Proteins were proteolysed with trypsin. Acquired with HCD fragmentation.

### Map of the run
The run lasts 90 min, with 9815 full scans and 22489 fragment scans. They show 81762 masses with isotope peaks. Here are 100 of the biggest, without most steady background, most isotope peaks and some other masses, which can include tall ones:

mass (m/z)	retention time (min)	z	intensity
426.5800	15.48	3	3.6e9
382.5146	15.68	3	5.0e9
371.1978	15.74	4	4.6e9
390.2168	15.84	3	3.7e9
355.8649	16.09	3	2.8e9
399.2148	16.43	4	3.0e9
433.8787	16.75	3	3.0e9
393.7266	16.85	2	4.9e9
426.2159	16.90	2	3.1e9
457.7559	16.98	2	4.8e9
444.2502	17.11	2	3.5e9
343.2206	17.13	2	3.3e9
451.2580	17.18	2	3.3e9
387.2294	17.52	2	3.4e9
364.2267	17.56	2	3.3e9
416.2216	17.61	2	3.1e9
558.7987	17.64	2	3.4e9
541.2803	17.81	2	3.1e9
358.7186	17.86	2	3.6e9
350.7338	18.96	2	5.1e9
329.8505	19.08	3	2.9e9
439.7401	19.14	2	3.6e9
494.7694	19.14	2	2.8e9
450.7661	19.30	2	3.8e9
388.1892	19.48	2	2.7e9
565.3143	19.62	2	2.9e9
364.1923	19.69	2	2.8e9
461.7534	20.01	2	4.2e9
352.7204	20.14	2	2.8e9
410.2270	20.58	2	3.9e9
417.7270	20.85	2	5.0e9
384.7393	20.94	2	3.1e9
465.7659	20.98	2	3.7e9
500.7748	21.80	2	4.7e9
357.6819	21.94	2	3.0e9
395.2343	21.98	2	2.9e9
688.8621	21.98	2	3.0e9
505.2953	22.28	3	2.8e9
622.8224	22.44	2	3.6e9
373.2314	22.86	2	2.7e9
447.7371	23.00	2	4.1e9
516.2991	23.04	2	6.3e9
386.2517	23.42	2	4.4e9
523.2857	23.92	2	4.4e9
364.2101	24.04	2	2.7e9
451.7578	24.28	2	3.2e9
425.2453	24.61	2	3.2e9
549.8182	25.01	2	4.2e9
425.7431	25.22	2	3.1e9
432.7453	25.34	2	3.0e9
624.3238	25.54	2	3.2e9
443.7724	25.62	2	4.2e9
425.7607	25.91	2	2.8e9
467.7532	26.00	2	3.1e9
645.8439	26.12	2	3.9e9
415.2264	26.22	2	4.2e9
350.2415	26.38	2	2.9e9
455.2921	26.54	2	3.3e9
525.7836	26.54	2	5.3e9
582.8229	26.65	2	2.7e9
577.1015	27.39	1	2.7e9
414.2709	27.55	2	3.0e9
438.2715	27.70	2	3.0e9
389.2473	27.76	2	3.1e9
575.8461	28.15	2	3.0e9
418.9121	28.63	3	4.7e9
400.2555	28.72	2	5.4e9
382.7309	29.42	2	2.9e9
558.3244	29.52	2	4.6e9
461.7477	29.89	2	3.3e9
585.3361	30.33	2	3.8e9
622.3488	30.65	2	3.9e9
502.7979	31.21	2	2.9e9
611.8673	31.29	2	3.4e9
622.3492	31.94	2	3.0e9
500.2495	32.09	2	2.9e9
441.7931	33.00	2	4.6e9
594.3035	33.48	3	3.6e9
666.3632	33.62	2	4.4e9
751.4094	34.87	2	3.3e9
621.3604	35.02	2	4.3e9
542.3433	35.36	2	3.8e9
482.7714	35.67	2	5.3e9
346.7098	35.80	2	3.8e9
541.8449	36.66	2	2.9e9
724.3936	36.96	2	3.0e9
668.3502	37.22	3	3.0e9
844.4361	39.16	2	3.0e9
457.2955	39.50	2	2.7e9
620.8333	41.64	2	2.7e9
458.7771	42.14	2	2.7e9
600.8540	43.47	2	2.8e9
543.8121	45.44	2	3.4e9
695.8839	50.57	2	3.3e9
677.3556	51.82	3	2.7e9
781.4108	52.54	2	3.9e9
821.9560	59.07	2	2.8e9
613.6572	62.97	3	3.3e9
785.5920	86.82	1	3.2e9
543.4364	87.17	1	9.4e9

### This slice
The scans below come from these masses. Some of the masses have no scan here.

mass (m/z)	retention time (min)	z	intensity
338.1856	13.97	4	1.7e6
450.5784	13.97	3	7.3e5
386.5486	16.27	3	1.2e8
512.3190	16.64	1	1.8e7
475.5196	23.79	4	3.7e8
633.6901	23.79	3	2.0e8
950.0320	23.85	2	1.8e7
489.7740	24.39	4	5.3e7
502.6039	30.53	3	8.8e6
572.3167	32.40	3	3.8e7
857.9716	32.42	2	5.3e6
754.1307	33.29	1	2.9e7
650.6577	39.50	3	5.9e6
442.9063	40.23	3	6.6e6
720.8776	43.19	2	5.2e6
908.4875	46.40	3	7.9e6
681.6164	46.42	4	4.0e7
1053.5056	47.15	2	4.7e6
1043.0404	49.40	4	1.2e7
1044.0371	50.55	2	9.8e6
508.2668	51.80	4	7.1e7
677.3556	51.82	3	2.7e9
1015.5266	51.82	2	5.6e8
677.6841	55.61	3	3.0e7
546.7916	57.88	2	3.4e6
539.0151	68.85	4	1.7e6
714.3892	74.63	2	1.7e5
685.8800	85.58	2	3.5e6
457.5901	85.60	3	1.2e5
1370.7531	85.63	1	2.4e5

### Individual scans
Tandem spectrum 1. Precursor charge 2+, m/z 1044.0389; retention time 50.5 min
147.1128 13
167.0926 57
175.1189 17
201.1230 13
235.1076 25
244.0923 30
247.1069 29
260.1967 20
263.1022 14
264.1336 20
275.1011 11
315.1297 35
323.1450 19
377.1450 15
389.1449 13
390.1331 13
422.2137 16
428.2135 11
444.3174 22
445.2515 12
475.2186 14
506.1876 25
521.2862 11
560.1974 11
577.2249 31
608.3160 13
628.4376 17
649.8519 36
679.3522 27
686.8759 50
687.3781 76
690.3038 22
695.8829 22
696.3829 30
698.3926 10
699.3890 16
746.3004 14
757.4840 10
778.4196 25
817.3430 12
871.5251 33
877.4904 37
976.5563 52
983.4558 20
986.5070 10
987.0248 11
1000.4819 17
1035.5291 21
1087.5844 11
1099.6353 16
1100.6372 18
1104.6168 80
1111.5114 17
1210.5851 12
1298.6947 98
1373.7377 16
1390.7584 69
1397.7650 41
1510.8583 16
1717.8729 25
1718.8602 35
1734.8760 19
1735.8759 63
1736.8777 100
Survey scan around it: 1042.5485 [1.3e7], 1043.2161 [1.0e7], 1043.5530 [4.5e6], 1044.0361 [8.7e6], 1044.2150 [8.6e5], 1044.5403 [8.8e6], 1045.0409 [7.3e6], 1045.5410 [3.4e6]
Fragment annotation: y12+ = 1298.69; y11+ = 1104.62; y10+ = 976.56; y13+ = 1397.77; y9+ = 877.49; y12++ = 649.85; internal NEA = 315.13; b5+ = 577.22; internal NE = 244.09; y7+ = 679.35; y8+ = 778.42; a2+ = 235.11; b4+ = 506.19; b6+ = 690.30; precursor-NH3++ = 1035.53; b8+ = 983.46; internal H[Carbamidomethyl]Q = 323.15; y1+ = 175.12; b9+ = 1111.51; y13++ = 699.39; y14+ = 1510.86; internal VH[Carbamidomethyl]Q = 422.21; b3+ = 377.15; b2+ = 263.10; y6+ = 608.32; b10+ = 1210.59; y5+ = 445.25; internal VH[Carbamidomethyl]QV = 521.29; b5-NH3+ = 560.20; y11-NH3+ = 1087.58; internal NEAL = 428.21
Candidates:
  DFNEALVH[Carbamidomethyl]QVVVAYAAGAR - 90%

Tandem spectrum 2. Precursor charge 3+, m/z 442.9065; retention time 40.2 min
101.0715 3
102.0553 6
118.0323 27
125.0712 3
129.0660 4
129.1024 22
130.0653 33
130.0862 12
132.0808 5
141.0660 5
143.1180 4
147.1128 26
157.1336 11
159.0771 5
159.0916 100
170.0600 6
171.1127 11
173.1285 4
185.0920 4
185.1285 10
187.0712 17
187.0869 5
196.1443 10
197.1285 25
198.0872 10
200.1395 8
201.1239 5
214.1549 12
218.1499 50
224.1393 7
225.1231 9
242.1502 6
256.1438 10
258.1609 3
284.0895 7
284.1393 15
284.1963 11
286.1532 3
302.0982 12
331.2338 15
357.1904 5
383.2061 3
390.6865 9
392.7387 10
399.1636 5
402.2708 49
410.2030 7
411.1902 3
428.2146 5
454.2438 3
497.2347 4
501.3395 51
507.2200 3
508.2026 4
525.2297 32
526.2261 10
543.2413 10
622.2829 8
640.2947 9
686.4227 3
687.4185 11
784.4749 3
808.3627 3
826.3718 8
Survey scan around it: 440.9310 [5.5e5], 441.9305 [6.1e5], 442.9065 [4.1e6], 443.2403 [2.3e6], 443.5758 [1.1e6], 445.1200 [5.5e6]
Fragment annotation: immonium W = 159.09; y5+ = 501.34; y2+ = 218.15; y4+ = 402.27; b5-H2O+ = 525.23; y1+ = 147.11; y1-H2O+ = 129.10; internal GE = 187.07; internal PW = 284.14; y3+ = 331.23; internal GED = 302.10; y1-NH3+ = 130.09; a2+ = 214.15; internal AI-CO = 157.13; y6+ = 687.42; internal LG = 171.11; internal VAI = 284.20; internal AI = 185.13; internal PW-CO = 256.14; b5+ = 543.24; y7++ = 392.74; b6+ = 640.29; b2-NH3+ = 225.12; b7+ = 826.37; y2-H2O+ = 200.14; b6-H2O+ = 622.28; b4-H2O+ = 410.20; b2-H2O+ = 224.14; internal GED-H2O = 284.09; b2+ = 242.15; immonium E = 102.06; b4+ = 428.21; y2-NH3+ = 201.12; internal WVA = 357.19; internal DPW = 399.16; internal GE-CO = 159.08; internal LG-CO = 143.12; a1+ = 101.07; y7+ = 784.47; internal PWVA = 454.24; b7-H2O+ = 808.36; internal PWV = 383.21; internal WV-CO = 258.16; internal WV = 286.15; b4-NH3+ = 411.19
Candidates:
  QLGEDPWVAIAK - 99%

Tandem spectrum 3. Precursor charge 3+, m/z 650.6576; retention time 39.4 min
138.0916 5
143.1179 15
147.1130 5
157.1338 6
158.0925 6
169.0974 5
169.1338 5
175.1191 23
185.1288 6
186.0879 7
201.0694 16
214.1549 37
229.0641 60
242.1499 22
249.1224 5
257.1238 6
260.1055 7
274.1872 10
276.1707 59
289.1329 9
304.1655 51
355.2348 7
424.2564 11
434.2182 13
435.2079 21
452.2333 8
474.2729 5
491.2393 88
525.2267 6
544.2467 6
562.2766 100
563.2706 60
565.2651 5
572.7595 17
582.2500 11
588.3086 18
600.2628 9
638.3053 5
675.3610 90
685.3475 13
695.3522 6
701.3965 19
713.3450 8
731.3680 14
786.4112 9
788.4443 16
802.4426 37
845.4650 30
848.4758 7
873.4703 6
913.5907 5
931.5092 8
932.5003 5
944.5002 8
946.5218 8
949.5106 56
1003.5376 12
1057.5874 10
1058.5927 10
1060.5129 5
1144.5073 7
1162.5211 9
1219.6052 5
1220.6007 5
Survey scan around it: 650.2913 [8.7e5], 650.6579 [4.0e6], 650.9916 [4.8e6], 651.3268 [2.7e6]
Fragment annotation: y6+ = 562.28; y7+ = 675.36; y5+ = 491.24; b4+ = 563.27; a2+ = 276.17; b2+ = 304.17; y9+ = 845.47; y1+ = 175.12; internal IAG = 242.15; b3+ = 435.21; y8+ = 788.44; y15-H2O++ = 685.35; y4+ = 434.22; y11+ = 1003.54; y2-NH3+ = 289.13; b11+ = 1162.52; b6-H2O+ = 713.35; y10+ = 946.52; b11-H2O+ = 1144.51; internal MQ = 260.11; internal GIIA = 355.23; internal AGG = 186.09; internal IA = 185.13; y1-NH3+ = 158.09; internal AGGA = 257.12; internal IA-CO = 157.13; y13+ M+1 = 1220.60; y13+ = 1219.61; internal PA = 169.10
Candidates:
  [Carbamidomethyl]-VFMQPASEGTGIIAGGAMR - 75%
  another sequence or form - 25%

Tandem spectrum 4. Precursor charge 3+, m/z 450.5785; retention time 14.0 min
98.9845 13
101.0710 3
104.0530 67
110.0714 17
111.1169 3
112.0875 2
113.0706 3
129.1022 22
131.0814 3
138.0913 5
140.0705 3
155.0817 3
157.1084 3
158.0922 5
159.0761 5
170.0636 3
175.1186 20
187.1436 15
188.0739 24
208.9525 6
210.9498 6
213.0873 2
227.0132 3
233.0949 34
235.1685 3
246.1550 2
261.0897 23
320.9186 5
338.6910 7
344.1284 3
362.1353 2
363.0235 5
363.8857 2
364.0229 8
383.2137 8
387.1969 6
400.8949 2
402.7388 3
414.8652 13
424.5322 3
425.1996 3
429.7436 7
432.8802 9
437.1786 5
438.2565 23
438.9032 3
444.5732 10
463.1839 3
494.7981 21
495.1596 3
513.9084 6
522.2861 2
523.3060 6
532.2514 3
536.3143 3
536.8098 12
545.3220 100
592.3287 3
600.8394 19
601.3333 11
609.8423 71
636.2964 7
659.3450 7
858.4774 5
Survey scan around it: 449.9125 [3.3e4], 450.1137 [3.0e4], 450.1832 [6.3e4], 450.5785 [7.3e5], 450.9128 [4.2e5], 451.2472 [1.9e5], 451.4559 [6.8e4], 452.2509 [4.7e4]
Fragment annotation: y9++ = 545.32; y10++ = 609.84; immonium M = 104.05; a2+ = 233.09; y7++ = 438.26; b2+ = 261.09; y8++ = 494.80; y1+ = 175.12; y10-H2O++ = 600.84; immonium H = 110.07; y9-NH3++ = 536.81; y10-NH3++ = 601.33; precursor-H2O+++ = 444.57; y3+ = 383.21; y7-NH3++ = 429.74; y5-NH3+ = 659.35; y5++ = 338.69; y7-NH3+ = 858.48; y1-NH3+ = 158.09; y9-H2O++ = 536.31; y1-H2O+ = 157.11; y6++ = 402.74; b3-H2O+ = 344.13; b3+ = 362.14; y9+++ = 363.89; y2+ = 246.16; immonium R-NH3 = 112.09; y4-NH3+ = 522.29
Candidates:
  METIAKHRHAR - 99%

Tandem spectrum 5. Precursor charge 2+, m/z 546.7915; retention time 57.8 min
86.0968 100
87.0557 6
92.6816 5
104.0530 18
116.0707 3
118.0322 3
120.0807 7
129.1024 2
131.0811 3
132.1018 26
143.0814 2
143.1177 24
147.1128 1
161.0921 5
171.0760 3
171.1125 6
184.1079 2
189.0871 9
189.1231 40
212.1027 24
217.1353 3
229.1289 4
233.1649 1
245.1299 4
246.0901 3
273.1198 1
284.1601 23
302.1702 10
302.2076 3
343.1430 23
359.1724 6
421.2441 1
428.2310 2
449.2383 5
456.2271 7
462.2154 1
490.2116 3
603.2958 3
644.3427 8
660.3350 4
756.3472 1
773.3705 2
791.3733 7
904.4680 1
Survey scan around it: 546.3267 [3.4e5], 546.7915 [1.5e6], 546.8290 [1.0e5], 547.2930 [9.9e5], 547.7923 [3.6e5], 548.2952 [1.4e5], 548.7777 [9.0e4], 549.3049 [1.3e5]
Fragment annotation: immonium L/I = 86.10; y2+ = 189.12; y1+ = 132.10; internal PN = 212.10; internal PNM = 343.14; b3-H2O+ = 284.16; immonium M = 104.05; b3+ = 302.17; b2+ = 189.09; y6+ = 644.34; b7+ = 791.37; immonium F = 120.08; internal PNMI = 456.23; immonium N = 87.06; internal FPN = 359.17; y2-H2O+ = 171.11; b4+ = 449.24; a2+ = 161.09; b6+ = 660.34; internal FP = 245.13; internal FPNM = 490.21; b2-H2O+ = 171.08; internal NM = 246.09; y3+ = 302.21; internal FP-CO = 217.14; b7-H2O+ = 773.37; internal PN-CO = 184.11; a4+ = 421.24; b8+ = 904.47
Candidates:
  STIFPNMIGL - 99%

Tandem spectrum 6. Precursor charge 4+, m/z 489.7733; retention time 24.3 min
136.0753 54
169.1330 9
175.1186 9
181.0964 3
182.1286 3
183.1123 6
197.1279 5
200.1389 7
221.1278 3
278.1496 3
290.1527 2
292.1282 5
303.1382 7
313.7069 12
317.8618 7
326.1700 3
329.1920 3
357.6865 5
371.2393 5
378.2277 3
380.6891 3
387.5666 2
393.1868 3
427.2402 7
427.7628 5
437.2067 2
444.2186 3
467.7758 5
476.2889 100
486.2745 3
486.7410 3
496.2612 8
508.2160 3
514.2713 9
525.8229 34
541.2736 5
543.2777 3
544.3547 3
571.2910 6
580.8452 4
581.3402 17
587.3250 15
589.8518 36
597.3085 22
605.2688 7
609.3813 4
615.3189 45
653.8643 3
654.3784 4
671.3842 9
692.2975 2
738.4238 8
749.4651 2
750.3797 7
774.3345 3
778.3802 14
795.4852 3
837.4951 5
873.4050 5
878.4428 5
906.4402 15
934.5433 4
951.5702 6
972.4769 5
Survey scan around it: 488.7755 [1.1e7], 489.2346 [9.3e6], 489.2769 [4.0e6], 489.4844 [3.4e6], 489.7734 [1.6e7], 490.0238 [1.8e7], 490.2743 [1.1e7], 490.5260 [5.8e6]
Fragment annotation: y8++ = 476.29; immonium Y = 136.08; b6+ = 615.32; y10++ = 589.85; y9++ = 525.82; b6-H2O+ = 597.31; y10-NH3++ = 581.34; b8+ = 906.44; a6+ = 587.33; b7+ = 778.38; y5++ = 313.71; internal VP-CO = 169.13; y1+ = 175.12; y11++ = 671.38; b5+ = 514.27; y6-NH3+ = 738.42; b5-H2O+ = 496.26; y8+++ = 317.86; b4+ = 427.24; y8+ = 951.57; internal YQ = 292.13; y3+ = 371.24; y7++ = 427.76; y8-NH3++ = 467.78; a8+ = 878.44; internal VP = 197.13; y7-NH3+ = 837.50; y8-NH3+ = 934.54; y10-H2O++ = 580.85; y5-NH3+ = 609.38; a5+ = 486.27; internal PVE = 326.17; y6++ = 378.23; b7-H2O++ = 380.69
Candidates:
  [Carbamidomethyl]-RVGGSTYQVPVEVRPVR - 70%
  another sequence or form - 30%

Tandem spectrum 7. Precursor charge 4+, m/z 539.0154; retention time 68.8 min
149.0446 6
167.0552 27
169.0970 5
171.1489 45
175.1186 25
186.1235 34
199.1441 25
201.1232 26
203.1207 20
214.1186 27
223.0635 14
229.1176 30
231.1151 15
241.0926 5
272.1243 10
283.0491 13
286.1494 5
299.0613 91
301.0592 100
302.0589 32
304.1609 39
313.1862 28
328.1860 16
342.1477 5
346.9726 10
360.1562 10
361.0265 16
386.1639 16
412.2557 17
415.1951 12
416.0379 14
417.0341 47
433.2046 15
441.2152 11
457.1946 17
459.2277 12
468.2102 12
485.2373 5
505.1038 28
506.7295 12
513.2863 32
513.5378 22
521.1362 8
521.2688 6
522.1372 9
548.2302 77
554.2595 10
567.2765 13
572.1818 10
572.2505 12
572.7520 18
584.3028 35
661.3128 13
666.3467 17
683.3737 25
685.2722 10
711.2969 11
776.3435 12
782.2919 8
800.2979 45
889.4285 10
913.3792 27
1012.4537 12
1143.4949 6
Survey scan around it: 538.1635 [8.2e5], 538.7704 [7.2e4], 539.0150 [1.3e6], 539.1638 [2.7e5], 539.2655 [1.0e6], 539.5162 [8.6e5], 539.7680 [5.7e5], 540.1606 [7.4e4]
Fragment annotation: y4+ = 548.23; a2+ = 171.15; y6+ = 800.30; y2+ = 304.16; b6+ = 584.30; b3+ = 313.19; y7+ = 913.38; y1+ = 175.12; b2+ = 199.14; b7+ = 683.37; y7++ = 457.19; b7-NH3+ = 666.35; b4+ = 412.26; internal NVGD = 386.16; internal VVE = 328.19; y3+ = 433.20; b6-NH3+ = 567.28; y5+ = 661.31; y8+ = 1012.45; y9++ = 572.25; internal VEVM = 459.23; y8++ = 506.73; y3-H2O+ = 415.20; internal VGD = 272.12; internal EVM = 360.16; y6-H2O+ = 782.29; y9+ = 1143.49; y2-H2O+ = 286.15; internal EVM-H2O = 342.15
Candidates:
  VVNVGDVVEVMVLDIDEER, carrying an aluminium ion in place of three protons (+23.958 Da) at an undetermined site - 90%

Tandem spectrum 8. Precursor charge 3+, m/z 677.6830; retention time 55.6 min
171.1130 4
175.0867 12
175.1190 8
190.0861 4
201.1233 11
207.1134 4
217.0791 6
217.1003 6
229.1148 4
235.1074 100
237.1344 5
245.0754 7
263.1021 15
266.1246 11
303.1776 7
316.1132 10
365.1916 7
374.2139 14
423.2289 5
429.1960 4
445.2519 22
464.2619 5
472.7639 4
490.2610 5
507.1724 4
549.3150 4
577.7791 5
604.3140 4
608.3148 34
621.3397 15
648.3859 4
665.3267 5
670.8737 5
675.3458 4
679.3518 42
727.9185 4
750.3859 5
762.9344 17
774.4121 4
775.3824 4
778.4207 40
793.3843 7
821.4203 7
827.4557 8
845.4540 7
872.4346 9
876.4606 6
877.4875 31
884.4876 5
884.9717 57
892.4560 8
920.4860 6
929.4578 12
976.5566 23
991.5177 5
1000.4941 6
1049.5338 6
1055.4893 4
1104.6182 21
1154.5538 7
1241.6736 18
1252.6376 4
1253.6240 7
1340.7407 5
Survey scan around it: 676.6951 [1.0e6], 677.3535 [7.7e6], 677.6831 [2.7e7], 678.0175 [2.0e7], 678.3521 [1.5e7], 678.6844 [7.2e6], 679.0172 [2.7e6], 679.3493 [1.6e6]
Relative to scan 1, this peptide measures about 56.04 Da lighter. Shared peaks include scan 1's y1+, y5+, y6+, y7+, y8+, y9+, y10+ and y11+. Shifted by that mass: scan 1's b9+ to 1055.49, b10+ to 1154.55.
Fragment annotation: a2+ = 235.11; y17++ = 884.97; y7+ = 679.35; y8+ = 778.42; y6+ = 608.31; y9+ = 877.49; y10+ = 976.56; y5+ = 445.25; y11+ = 1104.62; y12+ = 1241.67; y15++ = 762.93; y12++ = 621.34; b2+ = 263.10; y4+ = 374.21; internal HQ = 266.12; internal N[Deamidated]EA = 316.11; y1+ = 175.12; y16++ = 827.46; y3+ = 303.18; internal N[Deamidated]E = 245.08; internal VHQ = 365.19; b10+ = 1154.55; b11+ = 1253.62; y17-NH3++ = 876.46; internal VH = 237.13; b10++ = 577.78; internal VHQV = 464.26; y13+ = 1340.74; y13++ = 670.87; b9+ = 1055.49; internal N[Deamidated]EAL = 429.20; internal VA = 171.11; b4+ = 507.17
Candidates:
  DFN[Deamidated]EALVHQVVVAYAAGAR - 99%

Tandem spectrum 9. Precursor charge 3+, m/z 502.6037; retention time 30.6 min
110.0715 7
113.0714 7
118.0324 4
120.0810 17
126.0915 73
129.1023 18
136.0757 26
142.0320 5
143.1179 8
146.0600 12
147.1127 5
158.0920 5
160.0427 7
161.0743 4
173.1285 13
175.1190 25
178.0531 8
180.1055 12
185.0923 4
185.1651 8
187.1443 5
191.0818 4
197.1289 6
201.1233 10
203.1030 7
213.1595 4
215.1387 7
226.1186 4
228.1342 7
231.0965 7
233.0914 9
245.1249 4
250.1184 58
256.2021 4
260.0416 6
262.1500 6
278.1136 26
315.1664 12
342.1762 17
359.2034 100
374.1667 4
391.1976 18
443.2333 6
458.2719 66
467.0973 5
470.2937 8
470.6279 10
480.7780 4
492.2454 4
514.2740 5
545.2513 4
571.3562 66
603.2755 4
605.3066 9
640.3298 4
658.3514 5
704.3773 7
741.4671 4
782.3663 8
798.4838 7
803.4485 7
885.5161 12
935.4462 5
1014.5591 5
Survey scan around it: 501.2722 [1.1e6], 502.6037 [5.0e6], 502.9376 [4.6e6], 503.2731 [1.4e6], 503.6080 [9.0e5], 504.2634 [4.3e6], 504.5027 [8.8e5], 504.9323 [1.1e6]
Fragment annotation: y3+ = 359.20; immonium K(ac)-NH3 = 126.09; y4+ = 458.27; y5+ = 571.36; a2+ = 250.12; immonium Y = 136.08; b2+ = 278.11; y1+ = 175.12; b3+ = 391.20; y3-NH3+ = 342.18; y8+ = 885.52; internal SGK[Acetyl] = 315.17; y3++ = 180.11; immonium K(ac) = 143.12; internal IV-CO = 185.17; internal IT = 215.14; y7+ = 798.48; internal GK[Acetyl] = 228.13; internal TE = 231.10; internal TE-CO = 203.10; internal VP = 197.13; y2+ = 262.15; b8+ = 935.45; y9+ = 1014.56; y1-NH3+ = 158.09; internal IT-CO = 187.14; y2-NH3+ = 245.12; b3-NH3+ = 374.17; y6+ = 741.47; b5-H2O+ = 603.28; b4+ = 492.25; internal PS = 185.09; internal IV = 213.16
Candidates:
  NYITESGK[Acetyl]IVPSR - 90%

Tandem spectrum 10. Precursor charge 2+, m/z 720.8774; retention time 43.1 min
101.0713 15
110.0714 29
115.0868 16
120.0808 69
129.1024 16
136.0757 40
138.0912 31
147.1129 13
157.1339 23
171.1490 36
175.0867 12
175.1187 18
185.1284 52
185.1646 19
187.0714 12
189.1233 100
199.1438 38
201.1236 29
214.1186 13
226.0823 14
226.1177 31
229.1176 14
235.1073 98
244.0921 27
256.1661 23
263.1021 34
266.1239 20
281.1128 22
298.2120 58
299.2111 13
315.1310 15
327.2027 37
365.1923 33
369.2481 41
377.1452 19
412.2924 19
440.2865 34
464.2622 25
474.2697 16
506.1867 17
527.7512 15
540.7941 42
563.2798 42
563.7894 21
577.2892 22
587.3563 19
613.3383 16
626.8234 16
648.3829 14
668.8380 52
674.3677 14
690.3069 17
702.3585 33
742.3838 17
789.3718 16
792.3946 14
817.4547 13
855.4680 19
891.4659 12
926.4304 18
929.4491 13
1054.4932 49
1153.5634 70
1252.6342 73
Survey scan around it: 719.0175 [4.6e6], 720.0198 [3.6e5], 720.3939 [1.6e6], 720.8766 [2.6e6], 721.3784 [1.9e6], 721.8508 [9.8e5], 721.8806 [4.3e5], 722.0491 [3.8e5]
Relative to scan 1, this peptide measures about 646.32 Da lighter. Shared peaks include scan 1's b2+, b3+, b4+ and b6+.
Fragment annotation: y2+ = 189.12; a2+ = 235.11; b11+ = 1252.63; b10+ = 1153.56; immonium F = 120.08; internal VVV = 298.21; b9+ = 1054.49; y4-H2O+ = 369.25; internal QVV = 327.20; b2+ = 263.10; internal VHQ = 365.19; immonium H = 110.07; internal VHQV = 464.26; b10++ = 577.29; b3+ = 377.15; b8+ = 926.43; b4+ = 506.19; b6+ = 690.31; b11++ = 626.82; b7+ = 789.37; b9++ = 527.75; immonium Q = 101.07; internal NEA = 315.13
Candidates:
  DFNEALVHQVVVA - 99%

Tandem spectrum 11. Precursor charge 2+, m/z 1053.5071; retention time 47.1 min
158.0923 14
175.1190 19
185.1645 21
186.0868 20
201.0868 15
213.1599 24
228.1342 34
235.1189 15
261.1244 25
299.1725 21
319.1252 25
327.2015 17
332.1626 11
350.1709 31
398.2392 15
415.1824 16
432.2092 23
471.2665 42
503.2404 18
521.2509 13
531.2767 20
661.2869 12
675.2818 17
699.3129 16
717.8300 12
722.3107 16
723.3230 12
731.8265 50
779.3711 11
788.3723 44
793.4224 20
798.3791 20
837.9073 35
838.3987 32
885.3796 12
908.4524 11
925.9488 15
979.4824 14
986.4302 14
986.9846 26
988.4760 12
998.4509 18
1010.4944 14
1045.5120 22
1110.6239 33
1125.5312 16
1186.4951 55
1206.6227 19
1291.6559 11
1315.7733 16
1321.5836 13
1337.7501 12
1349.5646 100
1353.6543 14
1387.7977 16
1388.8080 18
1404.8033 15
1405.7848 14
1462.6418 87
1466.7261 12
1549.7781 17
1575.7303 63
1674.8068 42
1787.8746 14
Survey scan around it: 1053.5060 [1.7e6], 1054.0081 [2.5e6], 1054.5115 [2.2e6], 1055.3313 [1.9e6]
Fragment annotation: b12+ = 1349.56; b13+ = 1462.64; b14+ = 1575.73; b11+ = 1186.50; b13++ = 731.83; b14++ = 788.37; b15+ = 1674.81; b15++ = 837.91; internal LN = 228.13; b18++ = 986.98; y3+ = 319.13; internal IV = 213.16; y4+ = 432.21; internal LNA = 299.17; internal IV-CO = 185.16; y5+ = 531.28; internal NA = 186.09; b7+ = 798.38; b12++ = 675.28; internal VLN = 327.20; b6+ = 699.31; y4-NH3+ = 415.18; internal PH = 235.12; b2+ = 201.09; internal VLNA = 398.24; b16+ = 1787.87; internal NA-CO = 158.09; b14-H2O++ = 779.37
Candidates:
  AEYTPHVDTGDYIIVLNAD - 99%

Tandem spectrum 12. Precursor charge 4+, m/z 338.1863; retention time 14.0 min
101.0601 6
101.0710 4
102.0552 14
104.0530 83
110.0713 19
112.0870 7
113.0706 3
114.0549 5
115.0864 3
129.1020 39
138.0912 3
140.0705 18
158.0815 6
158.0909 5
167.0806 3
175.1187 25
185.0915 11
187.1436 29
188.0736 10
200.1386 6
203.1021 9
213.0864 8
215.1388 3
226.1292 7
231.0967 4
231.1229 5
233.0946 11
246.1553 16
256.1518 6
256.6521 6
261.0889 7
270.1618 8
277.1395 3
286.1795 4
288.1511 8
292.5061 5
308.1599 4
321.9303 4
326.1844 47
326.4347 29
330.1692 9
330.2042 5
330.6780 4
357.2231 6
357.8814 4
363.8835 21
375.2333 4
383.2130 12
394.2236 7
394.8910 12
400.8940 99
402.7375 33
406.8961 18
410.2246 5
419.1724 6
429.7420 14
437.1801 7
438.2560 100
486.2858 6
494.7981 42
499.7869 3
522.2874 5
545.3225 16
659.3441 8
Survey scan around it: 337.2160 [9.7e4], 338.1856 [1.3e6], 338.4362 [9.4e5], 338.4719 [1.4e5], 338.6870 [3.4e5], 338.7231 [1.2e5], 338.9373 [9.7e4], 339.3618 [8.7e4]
The same neutral mass as scan 4, in a different charge state and at about the same time. The peaks in common include scan 4's y1+, y2+, y3+, y6++, y7++, y8++, y9++ and y9+++.
Fragment annotation: y7++ = 438.26; immonium M = 104.05; y8++ = 494.80; y6++ = 402.74; internal TI-CO = 187.14; y1+ = 175.12; y9+++ = 363.88; immonium H = 110.07; y10+++ = 406.90; y9++ = 545.32; y2+ = 246.16; immonium E = 102.06; y7-NH3++ = 429.74; y3+ = 383.21; a2+ = 233.09; internal ET-CO = 203.10; y5-NH3+ = 659.34; internal ET-H2O = 213.09; y4++ = 270.16; y5+++ = 226.13; y6-NH3++ = 394.22; b2+ = 261.09; immonium R-NH3 = 112.09; internal AK = 200.14; y8-NH3++ = 486.29; y4-NH3+ = 522.29; y8+++ = 330.20; y7+++ = 292.51; y1-NH3+ = 158.09; internal ET = 231.10; internal TI = 215.14
Candidates:
  METIAKHRHAR - 99%

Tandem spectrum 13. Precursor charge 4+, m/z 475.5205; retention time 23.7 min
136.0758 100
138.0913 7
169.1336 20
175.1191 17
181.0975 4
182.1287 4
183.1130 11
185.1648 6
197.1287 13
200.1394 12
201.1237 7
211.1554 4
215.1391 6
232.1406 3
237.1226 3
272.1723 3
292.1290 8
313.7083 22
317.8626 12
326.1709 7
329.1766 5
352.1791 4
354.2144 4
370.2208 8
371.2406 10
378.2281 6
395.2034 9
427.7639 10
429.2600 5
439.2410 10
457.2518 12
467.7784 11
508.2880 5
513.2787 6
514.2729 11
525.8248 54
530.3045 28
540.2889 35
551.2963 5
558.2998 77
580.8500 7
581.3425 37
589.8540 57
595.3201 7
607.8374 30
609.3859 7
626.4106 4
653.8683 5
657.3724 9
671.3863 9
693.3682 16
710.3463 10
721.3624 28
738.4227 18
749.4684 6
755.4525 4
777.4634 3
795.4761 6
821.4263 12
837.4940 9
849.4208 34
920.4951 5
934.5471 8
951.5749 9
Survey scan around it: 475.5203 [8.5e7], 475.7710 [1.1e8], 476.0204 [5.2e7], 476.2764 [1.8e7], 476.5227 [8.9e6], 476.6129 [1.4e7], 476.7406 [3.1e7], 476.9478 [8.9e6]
Fragment annotation: immonium Y = 136.08; b6+ = 558.30; y10++ = 589.85; y9++ = 525.82; y10-NH3++ = 581.34; b6-H2O+ = 540.29; b8+ = 849.42; b7+ = 721.36; a6+ = 530.30; y5++ = 313.71; internal VP-CO = 169.13; y6-NH3+ = 738.42; y1+ = 175.12; a7+ = 693.37; internal VP = 197.13; y8+++ = 317.86; a8+ = 821.43; b5+ = 457.25; b10-H2O++ = 514.27; y8-NH3++ = 467.78; y3+ = 371.24; b5-H2O+ = 439.24; y7++ = 427.76; y7-NH3+ = 837.49; y8+ = 951.57; y11++ = 671.39; internal YQ = 292.13; y8-NH3+ = 934.55; b4+ = 370.22; y5-NH3+ = 609.39; internal PVE = 326.17; y10-H2O++ = 580.85; y6++ = 378.23; a5+ = 429.26; b7-H2O++ = 352.18; y5+ = 626.41; y6+ = 755.45; y3-NH3+ = 354.21
Candidates:
  RVGGSTYQVPVEVRPVR - 99%

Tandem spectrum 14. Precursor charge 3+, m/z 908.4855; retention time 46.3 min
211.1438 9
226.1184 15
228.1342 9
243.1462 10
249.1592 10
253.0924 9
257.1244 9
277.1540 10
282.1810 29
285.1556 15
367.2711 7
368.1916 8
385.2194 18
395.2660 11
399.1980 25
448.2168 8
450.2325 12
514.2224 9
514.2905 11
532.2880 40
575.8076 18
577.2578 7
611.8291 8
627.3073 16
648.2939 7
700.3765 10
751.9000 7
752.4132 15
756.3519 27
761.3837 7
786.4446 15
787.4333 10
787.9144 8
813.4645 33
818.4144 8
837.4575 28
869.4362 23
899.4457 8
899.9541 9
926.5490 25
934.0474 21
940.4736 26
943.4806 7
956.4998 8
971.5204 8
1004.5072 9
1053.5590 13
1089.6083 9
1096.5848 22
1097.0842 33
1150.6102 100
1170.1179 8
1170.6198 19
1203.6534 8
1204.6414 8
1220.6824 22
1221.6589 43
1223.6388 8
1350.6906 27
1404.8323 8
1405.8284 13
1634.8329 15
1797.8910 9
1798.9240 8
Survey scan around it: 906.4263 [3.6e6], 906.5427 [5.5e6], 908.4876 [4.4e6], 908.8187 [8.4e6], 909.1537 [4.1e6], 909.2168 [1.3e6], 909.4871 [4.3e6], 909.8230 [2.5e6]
Fragment annotation: y10+ = 1150.61; y11+ = 1221.66; b5+ = 532.29; b8+ = 813.46; y20++ M+1 = 1097.08; internal PAI = 282.18; y6+ = 756.35; y12+ = 1350.69; y8+ = 940.47; y3+ = 399.20; b9+ = 926.55; y7+ = 869.44; y20++ = 1096.58; y21++ M+1 = 1170.62; b4+ = 385.22; y10++ = 575.81; y5+ = 627.31; y15+ = 1634.83; internal GGK[Acetyl] = 285.16; y9+ = 1053.56; internal PAII = 395.27; internal NK = 243.15; b7+ = 700.38; internal IY = 277.15; internal IY-CO = 249.16; b10+ = 1089.61; y16++ M+1 = 899.95; b3+ = 257.12; y16+ = 1797.89; internal DH = 253.09; y4+ = 514.22; internal GK[Acetyl] = 228.13; internal PL = 211.14; y21++ = 1170.12; b4-NH3+ = 368.19; b12+ = 1203.65; internal YGGK[Acetyl] = 448.22; y16++ = 899.45; b14++ = 751.90
Candidates:
  AANKFPAIIYGGK[Acetyl]EAPLAIELDHDK - 90%

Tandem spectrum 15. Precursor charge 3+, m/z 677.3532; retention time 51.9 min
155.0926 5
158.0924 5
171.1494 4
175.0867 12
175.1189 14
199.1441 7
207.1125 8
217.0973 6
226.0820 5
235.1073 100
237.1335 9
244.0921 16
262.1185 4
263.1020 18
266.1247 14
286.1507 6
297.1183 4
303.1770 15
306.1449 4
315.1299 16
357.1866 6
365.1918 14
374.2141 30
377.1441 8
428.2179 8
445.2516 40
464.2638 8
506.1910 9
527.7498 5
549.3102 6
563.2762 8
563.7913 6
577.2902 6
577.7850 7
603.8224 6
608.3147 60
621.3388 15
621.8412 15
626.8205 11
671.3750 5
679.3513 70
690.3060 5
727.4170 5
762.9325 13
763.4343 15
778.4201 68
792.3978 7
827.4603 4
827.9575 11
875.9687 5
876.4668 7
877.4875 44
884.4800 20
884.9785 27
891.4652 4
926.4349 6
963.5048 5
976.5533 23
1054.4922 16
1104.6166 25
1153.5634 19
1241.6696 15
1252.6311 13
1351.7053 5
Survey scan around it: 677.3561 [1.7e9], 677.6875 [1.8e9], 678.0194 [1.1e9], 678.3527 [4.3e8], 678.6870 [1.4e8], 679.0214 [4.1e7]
Compared with scan 1, this peptide measures about 57.03 Da lighter. Shared peaks include scan 1's y1+, y5+, y6+, y7+, y8+, y9+, y10+ and y11+. Moved by the same mass, divided by the ion's charge: scan 1's b8+ to 926.43, b9+ to 1054.49, b10+ to 1153.56, y12+ to 1241.67, y12++ to 621.34.
Fragment annotation: a2+ = 235.11; y7+ = 679.35; y8+ = 778.42; y6+ = 608.31; y9+ = 877.49; y5+ = 445.25; y4+ = 374.21; y17++ M+1 = 884.98; y11+ = 1104.62; y10+ = 976.55; y17++ = 884.48; b10+ = 1153.56; b2+ = 263.10; b9+ = 1054.49; internal NE = 244.09; internal NEA = 315.13; y12+ = 1241.67; y15++ M+1 = 763.43; y12++ M+1 = 621.84; y3+ = 303.18; y12++ = 621.34; internal HQ = 266.12; internal VHQ = 365.19; y1+ = 175.12; y15++ = 762.93; b11+ = 1252.63; b11++ = 626.82; internal VH = 237.13; b4+ = 506.19; b3+ = 377.14; internal VHQV = 464.26; internal VV = 199.14; y17-NH3++ M+1 = 876.47; b10++ = 577.29; y4-NH3+ = 357.19; y3-NH3+ = 286.15; b8+ = 926.43; b6+ = 690.31; b9++ = 527.75; y1-NH3+ = 158.09; internal NE-H2O = 226.08; y17-NH3++ = 875.97; b12+ = 1351.71; y14++ = 727.42; y16++ = 827.46; internal VV-CO = 171.15; internal FN = 262.12; internal NEA-H2O = 297.12; internal AYA = 306.14
Candidates:
  DFNEALVHQVVVAYAAGAR - 99%

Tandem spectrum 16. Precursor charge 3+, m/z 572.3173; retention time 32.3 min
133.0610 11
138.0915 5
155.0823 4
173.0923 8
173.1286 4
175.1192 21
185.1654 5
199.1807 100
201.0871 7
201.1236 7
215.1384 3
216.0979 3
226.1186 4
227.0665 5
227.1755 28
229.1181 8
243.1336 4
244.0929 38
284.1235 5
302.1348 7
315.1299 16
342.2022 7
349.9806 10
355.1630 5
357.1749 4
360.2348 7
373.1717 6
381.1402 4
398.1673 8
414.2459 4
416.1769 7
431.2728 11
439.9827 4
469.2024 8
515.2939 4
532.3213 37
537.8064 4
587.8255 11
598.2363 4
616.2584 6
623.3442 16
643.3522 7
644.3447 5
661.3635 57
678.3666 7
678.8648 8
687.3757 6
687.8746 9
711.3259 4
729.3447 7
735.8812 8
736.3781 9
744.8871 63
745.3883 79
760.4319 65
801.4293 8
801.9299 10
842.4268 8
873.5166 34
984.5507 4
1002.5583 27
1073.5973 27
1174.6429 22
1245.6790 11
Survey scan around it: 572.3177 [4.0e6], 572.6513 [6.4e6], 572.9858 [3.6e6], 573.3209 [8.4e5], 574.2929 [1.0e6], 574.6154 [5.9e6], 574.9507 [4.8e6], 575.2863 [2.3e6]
Fragment annotation: a2+ = 199.18; y13++ M+1 = 745.39; y6+ = 760.43; y13++ = 744.89; y5+ = 661.36; internal DQ = 244.09; y4+ = 532.32; y7+ = 873.52; b2+ = 227.18; y8+ = 1002.56; y9+ = 1073.60; y10+ = 1174.64; y1+ = 175.12; y11++ = 623.34; internal DQA = 315.13; y10++ = 587.83; y3+ = 431.27; y11+ = 1245.68; y14++ M+1 = 801.93; y13-NH3++ = 736.38; y12++ M+1 = 687.87; internal ID = 229.12; y12-NH3++ = 678.86; internal AT = 173.09; y14++ = 801.43; b8+ = 842.43; y13-H2O++ = 735.88; internal ID-CO = 201.12; internal TAE = 302.13; y5-H2O+ = 643.35; internal DQAT = 416.18; y12-H2O++ = 678.37; internal AE = 201.09; b3+ = 342.20; y2+ = 360.23; y12++ = 687.38; internal ATAE = 373.17; internal TAE-H2O = 284.12; internal IDQ = 357.17; y8-H2O+ = 984.55; internal AT-H2O = 155.08; internal EI = 243.13; y3-NH3+ = 414.25; y4-NH3+ = 515.29; internal EI-CO = 215.14; internal DQ-CO = 216.10
Candidates:
  LIDQATAEIVETAK[Carbamidomethyl]R - 90%

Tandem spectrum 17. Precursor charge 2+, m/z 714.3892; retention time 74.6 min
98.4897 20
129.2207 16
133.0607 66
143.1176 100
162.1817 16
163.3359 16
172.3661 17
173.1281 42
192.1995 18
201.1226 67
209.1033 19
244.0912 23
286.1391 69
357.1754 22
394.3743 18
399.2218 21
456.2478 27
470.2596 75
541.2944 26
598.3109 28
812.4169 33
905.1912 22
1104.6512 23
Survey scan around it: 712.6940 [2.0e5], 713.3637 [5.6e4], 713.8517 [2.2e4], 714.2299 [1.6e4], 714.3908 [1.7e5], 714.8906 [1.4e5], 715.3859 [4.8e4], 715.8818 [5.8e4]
Fragment annotation: a1+ = 143.12; b4+ = 470.26; b2+ = 286.14; internal IS = 201.12; internal IS-CO = 173.13; b8+ = 812.42; b6+ = 598.31; b5+ = 541.29; b3+ = 399.22
Candidates:
  [Carbamidomethyl]-LDLAAGVDVQISLG - 40%
  another sequence or form - 60%

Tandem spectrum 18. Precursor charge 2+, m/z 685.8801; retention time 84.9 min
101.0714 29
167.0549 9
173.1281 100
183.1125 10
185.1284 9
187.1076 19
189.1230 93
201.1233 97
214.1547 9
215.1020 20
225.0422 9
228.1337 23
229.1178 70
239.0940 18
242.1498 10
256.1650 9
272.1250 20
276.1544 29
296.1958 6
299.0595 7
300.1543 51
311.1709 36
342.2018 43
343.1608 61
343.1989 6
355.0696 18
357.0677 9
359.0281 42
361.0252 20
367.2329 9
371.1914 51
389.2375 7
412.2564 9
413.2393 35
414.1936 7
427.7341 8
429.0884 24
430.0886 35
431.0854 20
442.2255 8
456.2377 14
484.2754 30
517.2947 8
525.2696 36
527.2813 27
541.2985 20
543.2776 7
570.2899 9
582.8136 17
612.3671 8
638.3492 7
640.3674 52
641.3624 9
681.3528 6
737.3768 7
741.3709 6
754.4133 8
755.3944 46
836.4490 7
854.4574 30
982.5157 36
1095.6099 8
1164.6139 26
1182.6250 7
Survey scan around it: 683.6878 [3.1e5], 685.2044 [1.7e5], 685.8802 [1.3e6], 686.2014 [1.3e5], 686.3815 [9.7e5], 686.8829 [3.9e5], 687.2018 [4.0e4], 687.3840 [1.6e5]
Fragment annotation: a2+ = 201.12; y2+ = 189.12; b2+ = 229.12; internal DVQ = 343.16; b7+ = 640.37; internal DLAA = 371.19; internal DLA = 300.15; b8+ = 755.39; b3+ = 342.20; b10+ = 982.52; b4+ = 413.24; b9+ = 854.46; b5+ = 484.28; immonium Q = 101.07; y3+ = 276.15; b12-H2O+ = 1164.61; internal VQ = 228.13; b6+ = 541.30; internal GVD = 272.13; internal VD = 215.10; internal VD-CO = 187.11; internal QI = 242.15; internal LA = 185.13; internal LAA = 256.17; internal QI-CO = 214.15; b11+ = 1095.61; a7+ = 612.37; internal VDVQ = 442.23; y5+ = 517.29; y4+ = 389.24; b12+ = 1182.63; b8-H2O+ = 737.38; b9-H2O+ = 836.45
Candidates:
  LDLAAGVDVQISLG - 99%

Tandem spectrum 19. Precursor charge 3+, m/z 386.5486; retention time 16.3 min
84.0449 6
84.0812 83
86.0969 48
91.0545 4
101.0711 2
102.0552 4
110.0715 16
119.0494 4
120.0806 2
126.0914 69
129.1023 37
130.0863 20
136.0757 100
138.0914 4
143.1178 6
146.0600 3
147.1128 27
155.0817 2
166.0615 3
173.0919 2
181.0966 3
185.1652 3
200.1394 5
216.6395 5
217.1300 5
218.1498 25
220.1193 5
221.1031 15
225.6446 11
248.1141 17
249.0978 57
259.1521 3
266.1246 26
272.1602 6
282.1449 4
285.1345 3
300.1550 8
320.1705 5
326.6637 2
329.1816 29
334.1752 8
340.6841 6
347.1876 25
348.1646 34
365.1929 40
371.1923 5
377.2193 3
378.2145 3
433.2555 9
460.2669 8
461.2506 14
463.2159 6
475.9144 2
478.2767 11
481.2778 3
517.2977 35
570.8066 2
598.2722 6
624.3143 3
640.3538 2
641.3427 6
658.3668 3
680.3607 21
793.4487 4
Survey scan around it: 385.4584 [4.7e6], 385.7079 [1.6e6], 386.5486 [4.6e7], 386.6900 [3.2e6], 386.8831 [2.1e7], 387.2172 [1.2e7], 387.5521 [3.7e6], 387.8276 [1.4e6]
Fragment annotation: immonium Y = 136.08; immonium K-NH3 = 84.08; immonium K(ac)-NH3 = 126.09; b2-NH3+ = 249.10; immonium L/I = 86.10; b3+ = 365.19; y1-H2O+ = 129.10; y4+ = 517.30; b3-NH3+ = 348.16; y3-H2O+ = 329.18; y1+ = 147.11; b2+ = 266.12; y2+ = 218.15; y5+ = 680.36; y1-NH3+ = 130.09; b2-H2O+ = 248.11; immonium H = 110.07; b4-NH3+ = 461.25; b4+ = 478.28; internal K[Acetyl]E = 300.16; b4-H2O+ = 460.27; internal YK[Acetyl] = 334.18; internal K[Acetyl]E-CO = 272.16; immonium E-H2O = 84.04; y5++ = 340.68; b5+ = 641.34; internal YK[Acetyl]E = 463.22; immonium K(ac) = 143.12; y2-H2O+ = 200.14; internal K[Acetyl]EA = 371.19; immonium E = 102.06; y6+ = 793.45; internal K[Acetyl]E-H2O = 282.14; b5-NH3+ = 624.31; y4++ = 259.15; a1+ = 101.07
Candidates:
  QHVLYK[Acetyl]EAK - 45%
  QHVIYK[Acetyl]EAK - 45%
Mass alone cannot separate the I and L versions.

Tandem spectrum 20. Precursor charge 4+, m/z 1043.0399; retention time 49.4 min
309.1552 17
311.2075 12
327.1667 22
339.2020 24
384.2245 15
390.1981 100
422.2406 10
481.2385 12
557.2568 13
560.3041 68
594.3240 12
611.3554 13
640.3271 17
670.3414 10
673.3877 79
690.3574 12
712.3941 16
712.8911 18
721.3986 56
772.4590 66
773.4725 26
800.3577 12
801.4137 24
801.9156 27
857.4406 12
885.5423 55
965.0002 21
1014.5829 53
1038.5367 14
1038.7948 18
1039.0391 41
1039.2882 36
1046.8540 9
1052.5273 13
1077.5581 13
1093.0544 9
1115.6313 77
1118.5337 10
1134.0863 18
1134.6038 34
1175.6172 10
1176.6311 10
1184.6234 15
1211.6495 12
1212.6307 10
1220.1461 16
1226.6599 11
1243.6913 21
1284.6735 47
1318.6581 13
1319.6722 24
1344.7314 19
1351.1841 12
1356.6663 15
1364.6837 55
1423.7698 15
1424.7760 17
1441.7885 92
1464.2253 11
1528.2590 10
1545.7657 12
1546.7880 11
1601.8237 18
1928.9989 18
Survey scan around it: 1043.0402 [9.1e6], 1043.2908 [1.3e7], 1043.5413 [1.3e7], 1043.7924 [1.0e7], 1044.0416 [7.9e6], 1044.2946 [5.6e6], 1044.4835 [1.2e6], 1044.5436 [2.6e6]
Fragment annotation: y4+ = 390.20; y13+ = 1441.79; y6+ = 673.39; y10+ = 1115.63; y5+ = 560.30; y7+ = 772.46; y13++ = 721.40; y8+ = 885.54; b26++ = 1364.68; y9+ = 1014.58; b25++ = 1284.67; precursor-H2O++++ M+2 = 1039.04; precursor-H2O++++ M+3 = 1039.29; y14++ M+1 = 801.92; internal QLP = 339.20; y14++ = 801.41; b13-NH3+ = 1319.67; internal PTQ = 327.17; b18++ = 965.00; y11+ = 1243.69; y12+ = 1344.73; b18+ = 1929.00; y14+ = 1601.82; precursor-H2O++++ M+1 = 1038.79; y13-NH3++ = 712.89; y13-NH3+ = 1424.78; internal PTQ-H2O = 309.16; y13-H2O++ = 712.39; b24++ = 1220.15; b23++ = 1184.62; b4+ = 384.22; y13-H2O+ = 1423.77; precursor-H2O++++ = 1038.54; internal PTQTE = 557.26; b30+++ = 1052.53; b21++ = 1077.56; b6+ = 611.36; b6-NH3+ = 594.32; internal PVDHQL = 690.36; b5-NH3+ = 481.24; y11-NH3+ = 1226.66; internal PTQTEI = 670.34; b23-H2O++ = 1175.62
Candidates:
  GNVINLSLGFSHPVDHQLPAGITAEC[Carbamidomethyl]PTQTEIVLK[Acetyl]GADK - 40%
  another sequence or form - 60%

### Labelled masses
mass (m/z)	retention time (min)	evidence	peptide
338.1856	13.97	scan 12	METIAKHRHAR
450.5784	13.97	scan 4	METIAKHRHAR
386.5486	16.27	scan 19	QHVLYK[Acetyl]EAK (I or L uncertain)
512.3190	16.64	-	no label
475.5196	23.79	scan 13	RVGGSTYQVPVEVRPVR
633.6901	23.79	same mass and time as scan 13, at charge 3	RVGGSTYQVPVEVRPVR
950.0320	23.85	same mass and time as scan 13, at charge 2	RVGGSTYQVPVEVRPVR
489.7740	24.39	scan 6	[Carbamidomethyl]-RVGGSTYQVPVEVRPVR (uncertain)
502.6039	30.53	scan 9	NYITESGK[Acetyl]IVPSR
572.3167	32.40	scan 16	LIDQATAEIVETAK[Carbamidomethyl]R
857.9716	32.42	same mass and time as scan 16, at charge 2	LIDQATAEIVETAK[Carbamidomethyl]R
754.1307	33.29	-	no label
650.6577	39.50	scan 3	[Carbamidomethyl]-VFMQPASEGTGIIAGGAMR (uncertain)
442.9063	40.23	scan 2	QLGEDPWVAIAK
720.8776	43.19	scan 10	DFNEALVHQVVVA
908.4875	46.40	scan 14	AANKFPAIIYGGK[Acetyl]EAPLAIELDHDK
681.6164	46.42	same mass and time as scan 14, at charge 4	AANKFPAIIYGGK[Acetyl]EAPLAIELDHDK
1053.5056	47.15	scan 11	AEYTPHVDTGDYIIVLNAD
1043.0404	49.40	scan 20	GNVINLSLGFSHPVDHQLPAGITAEC[Carbamidomethyl]PTQTEIVLK[Acetyl]GADK (only a guess)
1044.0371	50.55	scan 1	DFNEALVH[Carbamidomethyl]QVVVAYAAGAR
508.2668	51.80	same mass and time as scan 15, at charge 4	DFNEALVHQVVVAYAAGAR
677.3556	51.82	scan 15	DFNEALVHQVVVAYAAGAR
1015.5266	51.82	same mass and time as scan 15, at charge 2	DFNEALVHQVVVAYAAGAR
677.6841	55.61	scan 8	DFN[Deamidated]EALVHQVVVAYAAGAR
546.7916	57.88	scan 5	STIFPNMIGL
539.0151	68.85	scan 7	VVNVGDVVEVMVLDIDEER, carrying an aluminium ion in place of three protons (+23.958 Da) at an undetermined site
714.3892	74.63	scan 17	[Carbamidomethyl]-LDLAAGVDVQISLG (only a guess)
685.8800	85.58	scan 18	LDLAAGVDVQISLG
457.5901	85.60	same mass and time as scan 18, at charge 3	LDLAAGVDVQISLG
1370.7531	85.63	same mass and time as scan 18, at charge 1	LDLAAGVDVQISLG